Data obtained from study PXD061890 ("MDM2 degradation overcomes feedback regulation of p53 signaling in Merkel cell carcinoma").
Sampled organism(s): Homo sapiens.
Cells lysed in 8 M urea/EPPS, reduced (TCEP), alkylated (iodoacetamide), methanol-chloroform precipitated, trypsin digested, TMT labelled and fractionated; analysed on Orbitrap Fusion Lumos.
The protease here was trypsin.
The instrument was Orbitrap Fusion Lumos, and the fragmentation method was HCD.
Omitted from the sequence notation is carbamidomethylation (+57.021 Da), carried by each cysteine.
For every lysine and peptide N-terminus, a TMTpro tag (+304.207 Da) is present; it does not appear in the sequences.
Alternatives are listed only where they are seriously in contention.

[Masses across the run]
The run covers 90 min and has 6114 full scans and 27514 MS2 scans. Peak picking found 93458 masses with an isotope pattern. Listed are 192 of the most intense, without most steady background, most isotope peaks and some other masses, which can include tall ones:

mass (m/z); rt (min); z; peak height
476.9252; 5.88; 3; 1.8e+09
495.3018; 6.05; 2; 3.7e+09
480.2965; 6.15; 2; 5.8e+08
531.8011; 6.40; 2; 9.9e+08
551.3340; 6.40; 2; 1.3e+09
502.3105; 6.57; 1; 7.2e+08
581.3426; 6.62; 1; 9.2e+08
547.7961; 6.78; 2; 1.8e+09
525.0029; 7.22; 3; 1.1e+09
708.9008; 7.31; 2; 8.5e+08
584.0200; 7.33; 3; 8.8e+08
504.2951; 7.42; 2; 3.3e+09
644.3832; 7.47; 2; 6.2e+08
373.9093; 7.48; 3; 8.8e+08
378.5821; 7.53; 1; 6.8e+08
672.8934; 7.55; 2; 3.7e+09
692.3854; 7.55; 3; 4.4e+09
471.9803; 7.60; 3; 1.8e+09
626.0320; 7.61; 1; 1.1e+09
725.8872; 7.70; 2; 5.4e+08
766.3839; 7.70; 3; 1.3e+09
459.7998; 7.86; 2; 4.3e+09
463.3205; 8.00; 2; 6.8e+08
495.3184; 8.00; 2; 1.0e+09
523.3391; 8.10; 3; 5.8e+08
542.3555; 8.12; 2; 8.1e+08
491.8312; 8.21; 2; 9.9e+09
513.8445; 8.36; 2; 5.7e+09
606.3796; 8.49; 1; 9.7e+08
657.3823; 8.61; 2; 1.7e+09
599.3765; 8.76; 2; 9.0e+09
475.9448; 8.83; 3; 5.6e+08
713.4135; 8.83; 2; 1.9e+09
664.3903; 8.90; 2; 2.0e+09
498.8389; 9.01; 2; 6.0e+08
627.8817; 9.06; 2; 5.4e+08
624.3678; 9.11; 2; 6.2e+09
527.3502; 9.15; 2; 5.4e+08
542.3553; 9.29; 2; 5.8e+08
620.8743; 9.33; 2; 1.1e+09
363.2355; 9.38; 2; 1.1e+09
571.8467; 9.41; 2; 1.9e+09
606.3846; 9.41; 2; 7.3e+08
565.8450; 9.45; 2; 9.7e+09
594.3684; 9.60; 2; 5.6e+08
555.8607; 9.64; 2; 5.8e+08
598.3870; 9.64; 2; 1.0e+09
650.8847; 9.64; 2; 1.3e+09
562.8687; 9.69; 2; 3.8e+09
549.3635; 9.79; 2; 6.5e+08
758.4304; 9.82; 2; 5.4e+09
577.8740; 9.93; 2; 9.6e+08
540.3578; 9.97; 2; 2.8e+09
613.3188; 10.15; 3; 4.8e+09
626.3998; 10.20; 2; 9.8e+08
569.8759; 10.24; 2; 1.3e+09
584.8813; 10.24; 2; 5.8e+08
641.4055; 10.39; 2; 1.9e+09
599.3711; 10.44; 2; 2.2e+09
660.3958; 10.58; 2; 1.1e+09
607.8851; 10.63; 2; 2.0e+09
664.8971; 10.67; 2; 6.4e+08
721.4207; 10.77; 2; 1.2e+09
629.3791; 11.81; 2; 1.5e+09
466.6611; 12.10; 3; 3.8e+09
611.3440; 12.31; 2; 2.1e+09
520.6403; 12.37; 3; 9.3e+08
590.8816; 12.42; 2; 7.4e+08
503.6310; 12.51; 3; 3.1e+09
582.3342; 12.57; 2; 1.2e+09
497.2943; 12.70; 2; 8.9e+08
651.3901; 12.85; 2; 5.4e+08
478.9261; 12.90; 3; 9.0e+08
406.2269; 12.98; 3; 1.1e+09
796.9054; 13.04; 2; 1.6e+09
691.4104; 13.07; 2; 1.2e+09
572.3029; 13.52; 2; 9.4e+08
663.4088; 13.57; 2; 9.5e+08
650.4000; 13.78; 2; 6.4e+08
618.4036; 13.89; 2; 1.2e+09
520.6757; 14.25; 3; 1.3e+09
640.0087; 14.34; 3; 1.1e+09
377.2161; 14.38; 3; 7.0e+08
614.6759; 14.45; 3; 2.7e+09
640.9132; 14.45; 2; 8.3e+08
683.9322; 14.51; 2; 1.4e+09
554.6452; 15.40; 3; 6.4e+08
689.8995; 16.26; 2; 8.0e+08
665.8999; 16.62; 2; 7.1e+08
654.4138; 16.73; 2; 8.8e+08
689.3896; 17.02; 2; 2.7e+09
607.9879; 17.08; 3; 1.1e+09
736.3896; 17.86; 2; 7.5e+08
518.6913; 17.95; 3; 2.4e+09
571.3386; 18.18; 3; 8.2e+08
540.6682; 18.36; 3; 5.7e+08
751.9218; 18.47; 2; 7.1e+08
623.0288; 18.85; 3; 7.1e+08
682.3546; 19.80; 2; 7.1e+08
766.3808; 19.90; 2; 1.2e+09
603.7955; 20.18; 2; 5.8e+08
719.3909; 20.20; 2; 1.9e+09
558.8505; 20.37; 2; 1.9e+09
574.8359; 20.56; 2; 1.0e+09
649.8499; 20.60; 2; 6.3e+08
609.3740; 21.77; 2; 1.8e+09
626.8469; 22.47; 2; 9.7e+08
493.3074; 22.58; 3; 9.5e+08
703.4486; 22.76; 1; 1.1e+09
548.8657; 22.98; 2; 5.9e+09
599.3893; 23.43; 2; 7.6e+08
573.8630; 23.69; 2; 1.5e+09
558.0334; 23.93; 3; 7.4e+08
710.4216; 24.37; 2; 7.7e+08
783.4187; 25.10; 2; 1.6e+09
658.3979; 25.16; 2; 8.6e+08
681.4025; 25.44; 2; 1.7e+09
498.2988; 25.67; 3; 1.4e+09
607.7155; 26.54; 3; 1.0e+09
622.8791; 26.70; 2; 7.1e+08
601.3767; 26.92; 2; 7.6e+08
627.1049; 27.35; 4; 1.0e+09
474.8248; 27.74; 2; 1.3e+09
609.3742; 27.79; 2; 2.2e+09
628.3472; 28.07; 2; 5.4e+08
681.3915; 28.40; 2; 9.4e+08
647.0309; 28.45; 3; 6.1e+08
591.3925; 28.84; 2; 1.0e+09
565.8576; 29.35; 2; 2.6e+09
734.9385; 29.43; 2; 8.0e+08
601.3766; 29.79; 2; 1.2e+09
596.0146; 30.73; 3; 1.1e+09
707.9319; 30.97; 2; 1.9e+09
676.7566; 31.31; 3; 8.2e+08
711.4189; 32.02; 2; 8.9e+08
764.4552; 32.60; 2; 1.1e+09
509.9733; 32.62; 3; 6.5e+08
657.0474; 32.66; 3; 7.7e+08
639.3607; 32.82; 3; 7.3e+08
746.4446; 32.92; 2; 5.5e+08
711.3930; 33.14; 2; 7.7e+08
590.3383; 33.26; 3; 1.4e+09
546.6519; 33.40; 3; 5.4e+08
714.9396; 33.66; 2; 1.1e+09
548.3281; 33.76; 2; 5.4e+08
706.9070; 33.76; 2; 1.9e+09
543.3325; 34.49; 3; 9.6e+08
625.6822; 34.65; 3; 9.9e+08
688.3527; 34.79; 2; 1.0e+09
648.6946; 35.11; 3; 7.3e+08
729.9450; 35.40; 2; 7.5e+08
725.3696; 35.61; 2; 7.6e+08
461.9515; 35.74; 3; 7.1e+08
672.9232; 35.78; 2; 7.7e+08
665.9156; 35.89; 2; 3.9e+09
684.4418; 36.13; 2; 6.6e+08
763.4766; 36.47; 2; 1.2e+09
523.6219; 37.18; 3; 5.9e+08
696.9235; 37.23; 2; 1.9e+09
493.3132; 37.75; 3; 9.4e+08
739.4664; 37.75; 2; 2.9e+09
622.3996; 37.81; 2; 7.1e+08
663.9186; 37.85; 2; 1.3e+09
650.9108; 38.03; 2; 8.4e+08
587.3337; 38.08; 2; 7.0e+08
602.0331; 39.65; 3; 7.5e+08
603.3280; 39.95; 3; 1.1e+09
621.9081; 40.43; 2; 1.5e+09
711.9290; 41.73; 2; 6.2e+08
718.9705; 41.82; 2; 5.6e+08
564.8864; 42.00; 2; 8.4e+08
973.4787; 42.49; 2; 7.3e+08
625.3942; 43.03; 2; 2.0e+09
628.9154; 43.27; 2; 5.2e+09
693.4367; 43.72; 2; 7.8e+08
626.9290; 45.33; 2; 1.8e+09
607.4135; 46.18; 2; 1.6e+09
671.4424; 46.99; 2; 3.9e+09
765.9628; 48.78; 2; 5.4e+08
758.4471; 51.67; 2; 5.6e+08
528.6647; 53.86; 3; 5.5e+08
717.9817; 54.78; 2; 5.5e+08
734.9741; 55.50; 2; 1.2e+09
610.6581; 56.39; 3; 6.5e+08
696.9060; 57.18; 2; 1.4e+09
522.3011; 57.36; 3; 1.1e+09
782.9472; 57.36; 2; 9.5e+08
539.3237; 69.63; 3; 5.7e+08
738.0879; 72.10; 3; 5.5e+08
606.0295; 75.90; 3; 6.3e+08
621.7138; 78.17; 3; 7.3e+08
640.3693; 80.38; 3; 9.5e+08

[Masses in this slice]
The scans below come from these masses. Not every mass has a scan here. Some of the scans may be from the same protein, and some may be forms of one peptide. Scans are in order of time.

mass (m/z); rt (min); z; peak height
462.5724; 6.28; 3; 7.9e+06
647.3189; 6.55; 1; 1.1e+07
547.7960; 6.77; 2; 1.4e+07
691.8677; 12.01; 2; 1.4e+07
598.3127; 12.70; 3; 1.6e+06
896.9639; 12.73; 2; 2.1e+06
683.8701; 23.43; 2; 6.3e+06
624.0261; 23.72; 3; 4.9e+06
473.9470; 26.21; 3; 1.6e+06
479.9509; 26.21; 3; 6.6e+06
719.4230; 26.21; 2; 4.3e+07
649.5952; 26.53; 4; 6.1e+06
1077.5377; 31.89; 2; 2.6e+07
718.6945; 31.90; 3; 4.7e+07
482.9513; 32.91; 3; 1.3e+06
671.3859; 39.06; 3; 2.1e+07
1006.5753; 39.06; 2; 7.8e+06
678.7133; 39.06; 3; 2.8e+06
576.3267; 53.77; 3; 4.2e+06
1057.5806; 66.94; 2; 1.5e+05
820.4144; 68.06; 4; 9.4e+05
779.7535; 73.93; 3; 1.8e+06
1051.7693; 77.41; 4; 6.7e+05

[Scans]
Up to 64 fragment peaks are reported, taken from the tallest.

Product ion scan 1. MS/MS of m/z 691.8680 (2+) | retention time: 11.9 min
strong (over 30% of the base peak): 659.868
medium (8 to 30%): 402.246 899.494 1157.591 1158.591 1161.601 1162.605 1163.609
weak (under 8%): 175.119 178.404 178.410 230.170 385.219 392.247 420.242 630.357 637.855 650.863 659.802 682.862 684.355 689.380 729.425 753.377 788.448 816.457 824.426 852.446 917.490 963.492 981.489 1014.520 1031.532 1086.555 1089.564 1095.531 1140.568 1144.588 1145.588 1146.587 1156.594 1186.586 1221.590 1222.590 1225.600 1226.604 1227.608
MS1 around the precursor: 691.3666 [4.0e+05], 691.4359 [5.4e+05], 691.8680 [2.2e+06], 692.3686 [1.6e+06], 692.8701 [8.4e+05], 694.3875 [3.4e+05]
Sequence: DM[Oxidation]SVVEGGLR (highly likely)
From: Superkiller complex protein 2 (SKIC2, Q15477)
Ion assignments: 175.119 = y1 | 385.219 = y4-NH3 | 392.247 = a1 | 402.246 = y4 | 420.242 = b1 | 630.357 = y6 | 659.868 = parent-CH4SO²⁺ | 682.862 = parent-H2O²⁺ | 689.380 = b4-CH4SO | 729.425 = y7 | 753.377 = b4 | 788.448 = b5-CH4SO | 816.457 = y8 | 852.446 = b5 | 899.494 = y9-CH4SO | 917.490 = b6-CH4SO | 963.492 = y9 | 981.489 = b6 | 1031.532 = b8-CH4SO | 1095.531 = b8

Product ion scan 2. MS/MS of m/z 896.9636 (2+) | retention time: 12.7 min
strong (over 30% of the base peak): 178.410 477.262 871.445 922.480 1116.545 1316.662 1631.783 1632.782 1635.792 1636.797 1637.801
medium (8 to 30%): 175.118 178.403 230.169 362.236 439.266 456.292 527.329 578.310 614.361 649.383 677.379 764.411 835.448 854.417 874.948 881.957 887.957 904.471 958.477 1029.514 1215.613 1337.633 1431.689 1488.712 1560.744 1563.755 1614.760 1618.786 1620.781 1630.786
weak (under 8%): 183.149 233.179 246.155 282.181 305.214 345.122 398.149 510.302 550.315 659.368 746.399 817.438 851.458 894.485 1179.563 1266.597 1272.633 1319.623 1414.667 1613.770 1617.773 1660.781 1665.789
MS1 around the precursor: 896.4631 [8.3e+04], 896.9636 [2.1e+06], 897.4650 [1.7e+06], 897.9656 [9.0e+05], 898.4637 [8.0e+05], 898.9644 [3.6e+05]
Sequence: GDTVSASPCSAPLAR (almost certain)
From: Superkiller complex protein 2 (SKIC2, Q15477)
Ion assignments: 175.118 = y1 | 246.155 = y2 | 282.181 = int(APL) | 305.214 = tag ion | 345.122 = int(SPC) | 362.236 = b1 | 439.266 = y4-NH3 | 456.292 = y4 | 477.262 = b2 | 510.302 = y5-NH3 | 527.329 = y5 | 550.315 = a3 | 578.310 = b3 | 614.361 = y6 | 649.383 = a4 | 659.368 = b4-H2O | 677.379 = b4 | 746.399 = b5-H2O | 764.411 = b5 | 817.438 = b6-H2O | 835.448 = b6 | 854.417 = y8-NH3 | 871.445 = y8 | 887.957 = parent-H2O²⁺ | 894.485 = a7 | 904.471 = b7-H2O | 922.480 = b7 | 958.477 = y9 | 1029.514 = y10 | 1116.545 = y11 | 1179.563 = b9 | 1215.613 = y12 | 1266.597 = b10 | 1316.662 = y13 | 1319.623 = b11-H2O | 1337.633 = b11 | 1414.667 = y14-NH3 | 1431.689 = y14

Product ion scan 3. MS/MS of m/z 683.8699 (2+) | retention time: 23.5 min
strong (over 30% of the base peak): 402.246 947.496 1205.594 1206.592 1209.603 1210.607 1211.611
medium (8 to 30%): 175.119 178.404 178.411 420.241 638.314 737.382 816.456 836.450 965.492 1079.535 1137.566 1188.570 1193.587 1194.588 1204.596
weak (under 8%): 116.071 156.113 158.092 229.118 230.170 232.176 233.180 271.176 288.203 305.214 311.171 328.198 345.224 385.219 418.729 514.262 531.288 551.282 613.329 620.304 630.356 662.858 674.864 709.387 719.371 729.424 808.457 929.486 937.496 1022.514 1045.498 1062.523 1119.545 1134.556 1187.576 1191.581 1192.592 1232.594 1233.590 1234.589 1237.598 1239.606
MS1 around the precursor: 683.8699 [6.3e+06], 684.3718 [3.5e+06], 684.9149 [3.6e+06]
Compared with scan 1, this peptide measures about 16.00 Da lighter. Recurring here: that scan's b1, y1, y4, y6, y7 and y8. Shifted by that mass: that scan's b4 to 737.382, b5 to 836.450, b6 to 965.492, b8 to 1079.535, y9 to 947.496.
Sequence: DMSVVEGGLR (almost certain)
From: Superkiller complex protein 2 (SKIC2, Q15477)
Ion assignments: 158.092 = y1-NH3 | 175.119 = y1 | 271.176 = y2-NH3 | 288.203 = y2 | 305.214 = tag ion | 328.198 = y3-NH3 | 345.224 = y3 | 385.219 = y4-NH3 | 402.246 = y4 | 420.241 = b1 | 514.262 = y5-NH3 | 531.288 = y5 | 551.282 = b2 | 613.329 = y6-NH3 | 620.304 = b3-H2O | 630.356 = y6 | 638.314 = b3 | 674.864 = parent-H2O²⁺ | 709.387 = a4 | 719.371 = b4-H2O | 729.424 = y7 | 737.382 = b4 | 808.457 = a5 | 816.456 = y8 | 836.450 = b5 | 929.486 = y9-H2O | 937.496 = a6 | 947.496 = y9 | 965.492 = b6 | 1022.514 = b7 | 1079.535 = b8

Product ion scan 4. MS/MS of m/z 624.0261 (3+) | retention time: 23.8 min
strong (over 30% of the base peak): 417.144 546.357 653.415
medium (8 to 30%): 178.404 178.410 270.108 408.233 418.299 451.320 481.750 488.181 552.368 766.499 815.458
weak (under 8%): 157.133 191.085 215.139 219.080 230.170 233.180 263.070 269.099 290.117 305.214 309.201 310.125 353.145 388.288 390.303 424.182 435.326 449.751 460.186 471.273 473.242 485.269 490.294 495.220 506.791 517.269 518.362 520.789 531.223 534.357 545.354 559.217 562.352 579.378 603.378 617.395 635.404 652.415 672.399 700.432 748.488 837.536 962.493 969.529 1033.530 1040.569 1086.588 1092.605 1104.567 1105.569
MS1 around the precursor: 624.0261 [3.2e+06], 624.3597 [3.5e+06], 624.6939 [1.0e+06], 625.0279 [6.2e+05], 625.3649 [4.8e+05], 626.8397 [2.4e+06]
Sequence: LQPGDM[Oxidation]AAITTK (almost certain)
From: Superkiller complex protein 2 (SKIC2, Q15477)
Ion assignments: 191.085 = int(M[Oxidation]A-CO) | 215.139 = int(IT) | 219.080 = int(M[Oxidation]A) | 263.070 = int(DM[Oxidation]) | 270.108 = int(PGD) | 290.117 = int(M[Oxidation]AA) | 305.214 = tag ion | 390.303 = a1 | 417.144 = int(PGDM[Oxidation]) | 418.299 = b1 | 451.320 = y1 | 488.181 = int(PGDM[Oxidation]A) | 518.362 = a2 | 534.357 = y2-H2O | 546.357 = b2 | 552.368 = y2 | 559.217 = int(PGDM[Oxidation]AA) | 635.404 = y3-H2O | 653.415 = y3 | 700.432 = b4 | 748.488 = y4-H2O | 766.499 = y4 | 815.458 = b5 | 837.536 = y5 | 962.493 = b6 | 969.529 = b7-CH4SO | 1033.530 = b7 | 1040.569 = b8-CH4SO | 1104.567 = b8 | 1105.569 = b8+i

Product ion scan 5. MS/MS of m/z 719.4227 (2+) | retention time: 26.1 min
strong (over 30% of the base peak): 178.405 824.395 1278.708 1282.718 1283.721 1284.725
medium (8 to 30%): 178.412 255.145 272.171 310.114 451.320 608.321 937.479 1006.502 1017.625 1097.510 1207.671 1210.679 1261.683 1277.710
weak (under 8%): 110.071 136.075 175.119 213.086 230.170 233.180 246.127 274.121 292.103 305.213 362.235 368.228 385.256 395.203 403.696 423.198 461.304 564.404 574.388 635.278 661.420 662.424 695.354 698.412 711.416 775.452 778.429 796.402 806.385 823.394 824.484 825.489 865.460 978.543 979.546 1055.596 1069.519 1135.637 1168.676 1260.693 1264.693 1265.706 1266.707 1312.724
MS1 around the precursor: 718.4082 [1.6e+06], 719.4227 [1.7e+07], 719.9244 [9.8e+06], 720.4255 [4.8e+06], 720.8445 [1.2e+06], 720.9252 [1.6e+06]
Sequence: GVISYQTLPR (highly likely)
From: Pleckstrin homology domain-containing family A member 5 (PLEKHA5, Q9HAU0)
Ion assignments: 136.075 = immonium Y | 175.119 = y1 | 255.145 = y2-NH3 | 272.171 = y2 | 305.213 = tag ion | 362.235 = b1 | 368.228 = y3-NH3 | 385.256 = y3 | 461.304 = b2 | 574.388 = b3 | 661.420 = b4 | 824.484 = b5

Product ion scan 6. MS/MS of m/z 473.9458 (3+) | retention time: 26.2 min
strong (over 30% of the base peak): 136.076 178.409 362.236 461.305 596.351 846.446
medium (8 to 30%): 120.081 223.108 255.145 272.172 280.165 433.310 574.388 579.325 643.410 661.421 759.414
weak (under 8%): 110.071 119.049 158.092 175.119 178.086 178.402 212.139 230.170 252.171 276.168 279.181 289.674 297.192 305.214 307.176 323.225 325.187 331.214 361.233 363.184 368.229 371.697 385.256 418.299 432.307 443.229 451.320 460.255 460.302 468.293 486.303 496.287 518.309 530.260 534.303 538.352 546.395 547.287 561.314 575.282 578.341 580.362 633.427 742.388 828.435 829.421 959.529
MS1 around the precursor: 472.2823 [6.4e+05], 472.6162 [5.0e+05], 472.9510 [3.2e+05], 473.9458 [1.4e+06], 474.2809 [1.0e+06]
Compared with scan 5, this peptide measures about 18.02 Da lighter. Shared peaks include that scan's b1, b2, b3, b4, y1, y2 and y3.
Sequence: GVISYQT[Dehydrated]LPR (more likely than not)
From: Pleckstrin homology domain-containing family A member 5 (PLEKHA5, Q9HAU0), if the peptide is right
Ion assignments: 136.076 = immonium Y | 158.092 = y1-NH3 | 175.119 = y1 | 255.145 = y2-NH3 | 272.172 = y2 | 289.674 = y5-H2O²⁺ | 305.214 = tag ion | 307.176 = int(QT[Dehydrated]L-H2O) | 325.187 = int(QT[Dehydrated]L) | 362.236 = b1 | 368.229 = y3-NH3 | 371.697 = y6-NH3²⁺ | 385.256 = y3 | 433.310 = a2 | 461.305 = b2 | 468.293 = y4 | 546.395 = a3 | 574.388 = b3 | 578.341 = y5-H2O | 579.325 = y5-NH3 | 596.351 = y5 | 633.427 = a4 | 643.410 = b4-H2O | 661.421 = b4 | 742.388 = y6-NH3 | 759.414 = y6 | 828.435 = y7-H2O | 829.421 = y7-NH3 | 846.446 = y7 | 959.529 = y8

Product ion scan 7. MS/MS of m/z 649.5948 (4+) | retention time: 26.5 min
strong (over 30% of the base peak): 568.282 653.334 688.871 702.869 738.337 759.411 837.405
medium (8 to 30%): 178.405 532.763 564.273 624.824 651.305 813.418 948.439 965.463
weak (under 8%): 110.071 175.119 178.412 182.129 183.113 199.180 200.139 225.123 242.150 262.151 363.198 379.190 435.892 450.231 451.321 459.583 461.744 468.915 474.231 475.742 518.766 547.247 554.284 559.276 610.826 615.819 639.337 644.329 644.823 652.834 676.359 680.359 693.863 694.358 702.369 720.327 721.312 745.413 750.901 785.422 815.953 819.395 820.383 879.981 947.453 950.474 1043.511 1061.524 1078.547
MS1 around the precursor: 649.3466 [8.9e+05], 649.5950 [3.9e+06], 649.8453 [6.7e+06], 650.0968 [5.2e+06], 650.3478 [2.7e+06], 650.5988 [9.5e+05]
Sequence: NQEHHNALGVILQVSSNSTSR (almost certain)
From: Superkiller complex protein 2 (SKIC2, Q15477)
Ion assignments: 110.071 = immonium H | 175.119 = y1 | 242.150 = int(LQ) | 262.151 = y2 | 363.198 = y3 | 379.190 = b7³⁺ | 435.892 = b9³⁺ | 450.231 = y4 | 468.915 = b10³⁺ | 474.231 = y9-H2O²⁺ | 475.742 = b5²⁺ | 532.763 = b6²⁺ | 547.247 = y5-NH3 | 559.276 = b7-H2O²⁺ | 564.273 = y5 | 568.282 = b7²⁺ | 615.819 = b8-H2O²⁺ | 624.824 = b8²⁺ | 644.329 = b9-H2O²⁺ | 644.823 = b9-NH3²⁺ | 651.305 = y6 | 653.334 = b9²⁺ | 676.359 = b3 | 693.863 = b10-H2O²⁺ | 694.358 = b10-NH3²⁺ | 702.869 = b10²⁺ | 720.327 = y7-H2O | 721.312 = y7-NH3 | 738.337 = y7 | 750.901 = b11-NH3²⁺ | 759.411 = b11²⁺ | 785.422 = a4 | 813.418 = b4 | 815.953 = b12²⁺ | 819.395 = y8-H2O | 820.383 = y8-NH3 | 837.405 = y8 | 879.981 = b13²⁺ | 947.453 = y9-H2O | 948.439 = y9-NH3 | 950.474 = b5 | 965.463 = y9 | 1061.524 = y10-NH3 | 1078.547 = y10

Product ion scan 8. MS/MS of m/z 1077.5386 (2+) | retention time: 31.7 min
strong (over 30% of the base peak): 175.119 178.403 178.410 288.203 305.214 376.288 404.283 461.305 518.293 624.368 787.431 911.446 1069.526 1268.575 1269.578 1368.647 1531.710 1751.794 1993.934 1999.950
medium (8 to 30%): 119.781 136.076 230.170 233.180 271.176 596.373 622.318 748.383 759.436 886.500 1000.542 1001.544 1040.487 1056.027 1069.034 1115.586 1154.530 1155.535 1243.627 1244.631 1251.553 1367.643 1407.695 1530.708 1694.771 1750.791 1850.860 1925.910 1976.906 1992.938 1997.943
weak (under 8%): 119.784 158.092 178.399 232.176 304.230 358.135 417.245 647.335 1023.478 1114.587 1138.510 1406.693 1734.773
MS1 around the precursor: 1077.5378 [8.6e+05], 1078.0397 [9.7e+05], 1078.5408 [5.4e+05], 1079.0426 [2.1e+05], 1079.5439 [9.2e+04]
Sequence: VGYYVNNEYTETELR (almost certain)
From: Histone chaperone ASF1A (ASF1A, Q9Y294)
Ion assignments: 136.076 = immonium Y | 158.092 = y1-NH3 | 175.119 = y1 | 271.176 = y2-NH3 | 288.203 = y2 | 305.214 = tag ion | 358.135 = int(NNE) | 376.288 = a1 | 404.283 = b1 | 417.245 = y3 | 461.305 = b2 | 518.293 = y4 | 596.373 = a3 | 624.368 = b3 | 647.335 = y5 | 748.383 = y6 | 759.436 = a4 | 787.431 = b4 | 886.500 = b5 | 911.446 = y7 | 1000.542 = b6 | 1001.544 = b6+i | 1040.487 = y8 | 1114.587 = b7 | 1154.530 = y9 | 1155.535 = y9+i | 1243.627 = b8 | 1251.553 = y10-NH3 | 1268.575 = y10 | 1269.578 = y10+i | 1367.643 = y11 | 1406.693 = b9 | 1530.708 = y12 | 1750.791 = y14

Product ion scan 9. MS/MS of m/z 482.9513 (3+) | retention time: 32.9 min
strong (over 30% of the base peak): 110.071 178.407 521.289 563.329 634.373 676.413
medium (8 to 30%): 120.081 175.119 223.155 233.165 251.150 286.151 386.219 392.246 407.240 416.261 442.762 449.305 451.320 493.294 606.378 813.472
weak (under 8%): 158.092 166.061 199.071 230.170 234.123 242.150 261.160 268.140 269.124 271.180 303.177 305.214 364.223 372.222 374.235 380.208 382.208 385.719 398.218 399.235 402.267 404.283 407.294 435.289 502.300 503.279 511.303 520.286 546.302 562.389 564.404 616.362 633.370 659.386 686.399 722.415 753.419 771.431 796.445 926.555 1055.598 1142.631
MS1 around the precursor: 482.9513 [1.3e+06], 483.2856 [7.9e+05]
Sequence: SEIHLFLQR (almost certain)
From: Superkiller complex protein 2 (SKIC2, Q15477)
Ion assignments: 110.071 = immonium H | 120.081 = immonium F | 158.092 = y1-NH3 | 175.119 = y1 | 223.155 = int(IH-CO) | 233.165 = int(LF-CO) | 242.150 = int(LQ) | 251.150 = int(IH) | 261.160 = int(LF) | 286.151 = y2-NH3 | 303.177 = y2 | 305.214 = tag ion | 386.219 = b4²⁺ | 392.246 = b1 | 398.218 = int(HLF) | 399.235 = y3-NH3 | 407.240 = y6²⁺ | 416.261 = y3 | 442.762 = b5²⁺ | 493.294 = a2 | 502.300 = int(LFLQ) | 503.279 = b2-H2O | 511.303 = int(IHLF) | 521.289 = b2 | 546.302 = y4-NH3 | 563.329 = y4 | 606.378 = a3 | 616.362 = b3-H2O | 634.373 = b3 | 659.386 = y5-NH3 | 676.413 = y5 | 753.419 = b4-H2O | 771.431 = b4 | 796.445 = y6-NH3 | 813.472 = y6 | 926.555 = y7 | 1055.598 = y8

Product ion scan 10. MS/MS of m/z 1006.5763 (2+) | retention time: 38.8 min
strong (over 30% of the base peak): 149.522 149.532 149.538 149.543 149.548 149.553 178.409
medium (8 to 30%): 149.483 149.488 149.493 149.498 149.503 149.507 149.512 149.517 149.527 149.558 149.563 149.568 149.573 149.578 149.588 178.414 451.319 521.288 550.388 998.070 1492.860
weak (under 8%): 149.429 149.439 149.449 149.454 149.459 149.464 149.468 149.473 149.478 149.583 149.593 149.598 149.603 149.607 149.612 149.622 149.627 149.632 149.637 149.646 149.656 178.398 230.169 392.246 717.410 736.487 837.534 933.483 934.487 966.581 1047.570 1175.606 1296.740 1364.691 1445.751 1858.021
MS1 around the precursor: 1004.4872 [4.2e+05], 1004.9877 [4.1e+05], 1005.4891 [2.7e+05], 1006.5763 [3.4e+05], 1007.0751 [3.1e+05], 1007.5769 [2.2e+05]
Sequence: SEPVSEIETSVVK (highly likely)
From: Pleckstrin homology domain-containing family A member 5 (PLEKHA5, Q9HAU0)
Ion assignments: 392.246 = b1 | 451.319 = y1 | 521.288 = b2 | 550.388 = y2 | 717.410 = b4 | 736.487 = y4 | 837.534 = y5 | 933.483 = b6 | 966.581 = y6 | 1175.606 = b8

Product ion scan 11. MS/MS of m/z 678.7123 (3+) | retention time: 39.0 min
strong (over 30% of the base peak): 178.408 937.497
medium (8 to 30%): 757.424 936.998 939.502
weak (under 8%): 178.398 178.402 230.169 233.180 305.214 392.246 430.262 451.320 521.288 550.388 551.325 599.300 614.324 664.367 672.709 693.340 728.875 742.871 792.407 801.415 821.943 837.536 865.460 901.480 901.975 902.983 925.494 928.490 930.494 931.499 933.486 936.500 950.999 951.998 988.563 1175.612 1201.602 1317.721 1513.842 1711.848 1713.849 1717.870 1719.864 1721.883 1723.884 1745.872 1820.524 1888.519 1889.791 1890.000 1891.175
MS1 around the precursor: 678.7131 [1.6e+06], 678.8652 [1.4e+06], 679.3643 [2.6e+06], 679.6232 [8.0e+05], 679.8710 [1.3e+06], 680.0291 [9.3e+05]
Sequence: SEPVSEIETSVVK + a sodium ion in place of a proton (+21.982 Da) (site open) (about even)
From: Pleckstrin homology domain-containing family A member 5 (PLEKHA5, Q9HAU0), if the peptide is right
Ion assignments: 305.214 = tag ion | 392.246 = b1 | 451.320 = y1 | 521.288 = b2 | 550.388 = y2 | 551.325 = y7²⁺ | 672.709 = parent-H2O³⁺ | 757.424 = y11²⁺ | 821.943 = y12²⁺ | 837.536 = y5 | 933.486 = b6 | 988.563 = y6 | 1317.721 = y9 | 1513.842 = y11

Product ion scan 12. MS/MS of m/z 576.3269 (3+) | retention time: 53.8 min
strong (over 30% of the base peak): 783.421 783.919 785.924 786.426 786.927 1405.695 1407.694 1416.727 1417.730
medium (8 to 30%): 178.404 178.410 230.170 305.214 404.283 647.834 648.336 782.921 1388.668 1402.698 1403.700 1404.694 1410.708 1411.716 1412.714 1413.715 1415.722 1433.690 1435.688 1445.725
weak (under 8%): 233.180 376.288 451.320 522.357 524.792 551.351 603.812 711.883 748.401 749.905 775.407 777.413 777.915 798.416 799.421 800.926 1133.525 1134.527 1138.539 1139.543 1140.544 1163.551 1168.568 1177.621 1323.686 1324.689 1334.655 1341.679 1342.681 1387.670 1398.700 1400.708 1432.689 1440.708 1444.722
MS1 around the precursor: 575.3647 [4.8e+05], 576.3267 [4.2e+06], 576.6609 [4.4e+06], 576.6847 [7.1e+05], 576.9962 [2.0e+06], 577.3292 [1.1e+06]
Sequence: unknown

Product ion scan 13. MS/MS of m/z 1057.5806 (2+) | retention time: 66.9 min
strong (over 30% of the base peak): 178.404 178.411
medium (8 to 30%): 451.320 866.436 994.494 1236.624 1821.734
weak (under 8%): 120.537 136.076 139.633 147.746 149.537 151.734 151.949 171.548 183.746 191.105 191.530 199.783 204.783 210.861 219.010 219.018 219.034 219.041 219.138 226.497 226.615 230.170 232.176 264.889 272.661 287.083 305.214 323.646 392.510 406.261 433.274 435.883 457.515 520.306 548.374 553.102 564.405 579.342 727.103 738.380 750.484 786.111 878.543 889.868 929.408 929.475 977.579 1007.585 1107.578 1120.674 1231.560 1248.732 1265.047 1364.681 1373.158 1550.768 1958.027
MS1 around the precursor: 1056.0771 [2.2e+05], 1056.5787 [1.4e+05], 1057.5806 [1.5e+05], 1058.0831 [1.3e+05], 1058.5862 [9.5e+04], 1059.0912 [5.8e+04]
Sequence: TNSMQQLEQWIK (almost certain)
From: Pleckstrin homology domain-containing family A member 5 (PLEKHA5, Q9HAU0)
Ion assignments: 305.214 = tag ion | 406.261 = b1 | 451.320 = y1 | 520.306 = b2 | 564.405 = y2 | 579.342 = a3 | 738.380 = b4 | 750.484 = y3 | 866.436 = b5 | 878.543 = y4 | 994.494 = b6 | 1007.585 = y5 | 1107.578 = b7 | 1120.674 = y6 | 1236.624 = b8 | 1248.732 = y7 | 1364.681 = b9 | 1550.768 = b10

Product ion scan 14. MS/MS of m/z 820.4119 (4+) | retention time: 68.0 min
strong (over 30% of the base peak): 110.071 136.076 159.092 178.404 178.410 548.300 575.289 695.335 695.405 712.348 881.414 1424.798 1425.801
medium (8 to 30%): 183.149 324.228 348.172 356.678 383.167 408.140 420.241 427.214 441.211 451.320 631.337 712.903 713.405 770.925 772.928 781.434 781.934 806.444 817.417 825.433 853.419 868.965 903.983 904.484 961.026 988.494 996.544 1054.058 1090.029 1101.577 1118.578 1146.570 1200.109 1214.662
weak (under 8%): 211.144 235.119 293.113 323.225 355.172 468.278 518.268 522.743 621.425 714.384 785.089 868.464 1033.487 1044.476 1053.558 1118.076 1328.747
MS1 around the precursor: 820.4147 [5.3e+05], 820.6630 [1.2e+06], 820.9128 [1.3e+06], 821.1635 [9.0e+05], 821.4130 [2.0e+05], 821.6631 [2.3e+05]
Sequence: DQM[Oxidation]WYEDALASSHPIILYLHGNAGTR (almost certain)
From: Lysophosphatidylserine lipase ABHD12 (ABHD12, Q8N2K0)
Ion assignments: 110.071 = immonium H | 136.076 = immonium Y | 159.092 = immonium W | 183.149 = int(PI-CO) | 211.144 = int(PI) | 235.119 = int(HP) | 293.113 = int(YE) | 324.228 = int(PII) | 356.678 = y7²⁺ | 383.167 = int(ASSH) | 408.140 = int(YED) | 420.241 = b1 | 518.268 = y5 | 548.300 = b2 | 575.289 = y6 | 631.337 = b3-CH4SO | 695.335 = b3 | 712.348 = y7 | 712.903 = y13²⁺ | 713.405 = y13²⁺+i | 781.434 = y14²⁺ | 781.934 = y14²⁺+i | 817.417 = b4-CH4SO | 825.433 = y8 | 853.419 = a4 | 868.464 = y16²⁺ | 868.965 = y16²⁺+i | 881.414 = b4 | 903.983 = y17²⁺ | 904.484 = y17²⁺+i | 988.494 = y9 | 1044.476 = b5 | 1053.558 = y20²⁺ | 1101.577 = y10 | 1118.076 = y21²⁺ | 1118.578 = y21²⁺+i | 1214.662 = y11 | 1424.798 = y13 | 1425.801 = y13+i

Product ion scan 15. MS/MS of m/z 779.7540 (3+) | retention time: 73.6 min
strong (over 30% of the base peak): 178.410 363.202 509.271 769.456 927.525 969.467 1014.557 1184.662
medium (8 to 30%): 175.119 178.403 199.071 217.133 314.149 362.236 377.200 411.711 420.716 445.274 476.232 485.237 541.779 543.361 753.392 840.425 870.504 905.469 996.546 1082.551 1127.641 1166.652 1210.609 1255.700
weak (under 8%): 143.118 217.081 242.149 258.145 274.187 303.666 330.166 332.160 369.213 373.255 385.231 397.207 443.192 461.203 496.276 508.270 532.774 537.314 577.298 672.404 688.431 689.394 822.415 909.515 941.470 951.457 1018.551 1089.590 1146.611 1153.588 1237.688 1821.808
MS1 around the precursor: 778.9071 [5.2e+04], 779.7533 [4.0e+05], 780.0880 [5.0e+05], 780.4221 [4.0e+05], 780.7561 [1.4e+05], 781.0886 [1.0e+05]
Sequence: GM[Oxidation]PFSELAGLSGTPEGLVVR (almost certain)
From: Superkiller complex protein 2 (SKIC2, Q15477)
Ion assignments: 175.119 = y1 | 199.071 = int(SE-H2O) | 217.081 = int(SE) | 242.149 = int(LAG) | 258.145 = int(GLS) | 274.187 = y2 | 314.149 = int(PFS-H2O) | 330.166 = int(SEL) | 332.160 = int(PFS) | 362.236 = b1 | 373.255 = y3 | 385.231 = y7²⁺ | 397.207 = int(PEGL) | 445.274 = b2-CH4SO | 461.203 = int(PFSE) | 496.276 = int(PEGLV) | 509.271 = b2 | 543.361 = y5 | 672.404 = y6 | 689.394 = b4-CH4SO | 753.392 = b4 | 769.456 = y7 | 822.415 = b5-H2O | 840.425 = b5 | 870.504 = y8 | 905.469 = b6-CH4SO | 909.515 = y9-H2O | 927.525 = y9 | 941.470 = a6 | 951.457 = b6-H2O | 969.467 = b6 | 996.546 = y10-H2O | 1014.557 = y10 | 1018.551 = b7-CH4SO | 1082.551 = b7 | 1089.590 = b8-CH4SO | 1127.641 = y11 | 1146.611 = b9-CH4SO | 1153.588 = b8 | 1166.652 = y12-H2O | 1184.662 = y12 | 1210.609 = b9 | 1237.688 = y13-H2O | 1255.700 = y13

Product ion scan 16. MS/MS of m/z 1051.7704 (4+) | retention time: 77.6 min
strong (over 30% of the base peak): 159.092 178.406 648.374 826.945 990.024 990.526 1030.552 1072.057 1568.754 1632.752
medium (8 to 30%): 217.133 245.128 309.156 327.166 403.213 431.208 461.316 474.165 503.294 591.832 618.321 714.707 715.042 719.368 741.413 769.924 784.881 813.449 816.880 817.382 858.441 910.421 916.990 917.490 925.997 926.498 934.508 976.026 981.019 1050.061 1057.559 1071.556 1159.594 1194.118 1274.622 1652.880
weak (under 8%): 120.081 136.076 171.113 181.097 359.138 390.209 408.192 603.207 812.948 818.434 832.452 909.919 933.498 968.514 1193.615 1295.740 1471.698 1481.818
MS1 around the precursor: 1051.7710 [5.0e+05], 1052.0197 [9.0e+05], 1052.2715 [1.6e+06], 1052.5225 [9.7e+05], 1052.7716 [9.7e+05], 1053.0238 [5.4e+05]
Sequence: RPPGPASQSLWGNPTQYPFWPGGM[Oxidation]DEPTITDLNTR (almost certain)
From: Superkiller complex protein 2 (SKIC2, Q15477)
Ion assignments: 120.081 = immonium F | 136.076 = immonium Y | 159.092 = immonium W | 217.133 = int(PF-CO) | 245.128 = int(PF) | 309.156 = int(PTQ-H2O) | 327.166 = int(PTQ) | 359.138 = int(PGGM[Oxidation]) | 390.209 = y3 | 408.192 = int(YPF) | 431.208 = int(PFW) | 461.316 = b1 | 474.165 = int(PGGM[Oxidation]D) | 503.294 = y4 | 591.832 = b9²⁺ | 603.207 = int(PGGM[Oxidation]DE) | 618.321 = y5 | 648.374 = b10²⁺ | 719.368 = y6 | 741.413 = b11²⁺ | 769.924 = b12²⁺ | 784.881 = y15-CH4SO²⁺ | 816.880 = y15²⁺ | 817.382 = y15²⁺+i | 818.434 = b13-NH3²⁺ | 826.945 = b13²⁺ | 832.452 = y7 | 909.919 = y16²⁺ | 910.421 = y16²⁺+i | 916.990 = b15-H2O²⁺ | 917.490 = b15-NH3²⁺ | 925.997 = b15²⁺ | 926.498 = b15²⁺+i | 933.498 = y8 | 981.019 = b16-H2O²⁺ | 990.024 = b16²⁺ | 990.526 = b16²⁺+i | 1030.552 = y9 | 1071.556 = b17²⁺ | 1072.057 = b17²⁺+i | 1159.594 = y10 | 1193.615 = b19²⁺ | 1194.118 = b19²⁺+i | 1274.622 = y11 | 1295.740 = b10 | 1471.698 = y14-CH4SO | 1481.818 = b11 | 1568.754 = y15-CH4SO | 1632.752 = y15 | 1652.880 = b13

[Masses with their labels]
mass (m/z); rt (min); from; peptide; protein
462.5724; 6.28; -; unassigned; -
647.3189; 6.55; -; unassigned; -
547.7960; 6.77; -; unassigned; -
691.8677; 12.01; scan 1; DM[Oxidation]SVVEGGLR; SKIC2
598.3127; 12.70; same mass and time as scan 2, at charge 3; GDTVSASPCSAPLAR; SKIC2
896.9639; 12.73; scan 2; GDTVSASPCSAPLAR; SKIC2
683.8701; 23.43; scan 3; DMSVVEGGLR; SKIC2
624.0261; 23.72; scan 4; LQPGDM[Oxidation]AAITTK; SKIC2
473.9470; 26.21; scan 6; GVISYQT[Dehydrated]LPR (uncertain); PLEKHA5, if the peptide is right
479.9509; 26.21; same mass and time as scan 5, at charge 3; GVISYQTLPR; PLEKHA5
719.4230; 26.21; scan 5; GVISYQTLPR; PLEKHA5
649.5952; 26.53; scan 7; NQEHHNALGVILQVSSNSTSR; SKIC2
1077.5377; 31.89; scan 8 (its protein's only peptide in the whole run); VGYYVNNEYTETELR; ASF1A (rests on one peptide)
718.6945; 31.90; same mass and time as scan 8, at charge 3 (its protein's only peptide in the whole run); VGYYVNNEYTETELR; ASF1A (rests on one peptide)
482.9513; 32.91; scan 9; SEIHLFLQR; SKIC2
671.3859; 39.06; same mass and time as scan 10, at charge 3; SEPVSEIETSVVK; PLEKHA5
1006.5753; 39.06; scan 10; SEPVSEIETSVVK; PLEKHA5
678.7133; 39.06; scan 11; SEPVSEIETSVVK and a sodium ion in place of a proton (+21.982 Da), position not fixed by the fragments (only a guess); PLEKHA5, if the peptide is right
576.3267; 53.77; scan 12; unassigned; -
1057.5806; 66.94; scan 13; TNSMQQLEQWIK; PLEKHA5
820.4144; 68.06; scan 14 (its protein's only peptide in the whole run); DQM[Oxidation]WYEDALASSHPIILYLHGNAGTR; ABHD12 (rests on one peptide)
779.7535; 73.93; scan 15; GM[Oxidation]PFSELAGLSGTPEGLVVR; SKIC2
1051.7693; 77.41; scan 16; RPPGPASQSLWGNPTQYPFWPGGM[Oxidation]DEPTITDLNTR; SKIC2

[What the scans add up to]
- Scans 1, 2, 3, 4, 7, 9, 15 and 16: 7 peptides of Superkiller complex protein 2 (SKIC2, Q15477). These scans cover residues 136-170, 239-253, 598-606, 849-869, 920-931, 992-1001 and 1179-1198 of its 1246 residues.
- Scans 5, 10 and 13: 3 peptides of Pleckstrin homology domain-containing family A member 5 (PLEKHA5, Q9HAU0). These scans cover residues 408-419, 432-441 and 828-840 of its 1116 residues. Scans 6 and 11 may belong here too.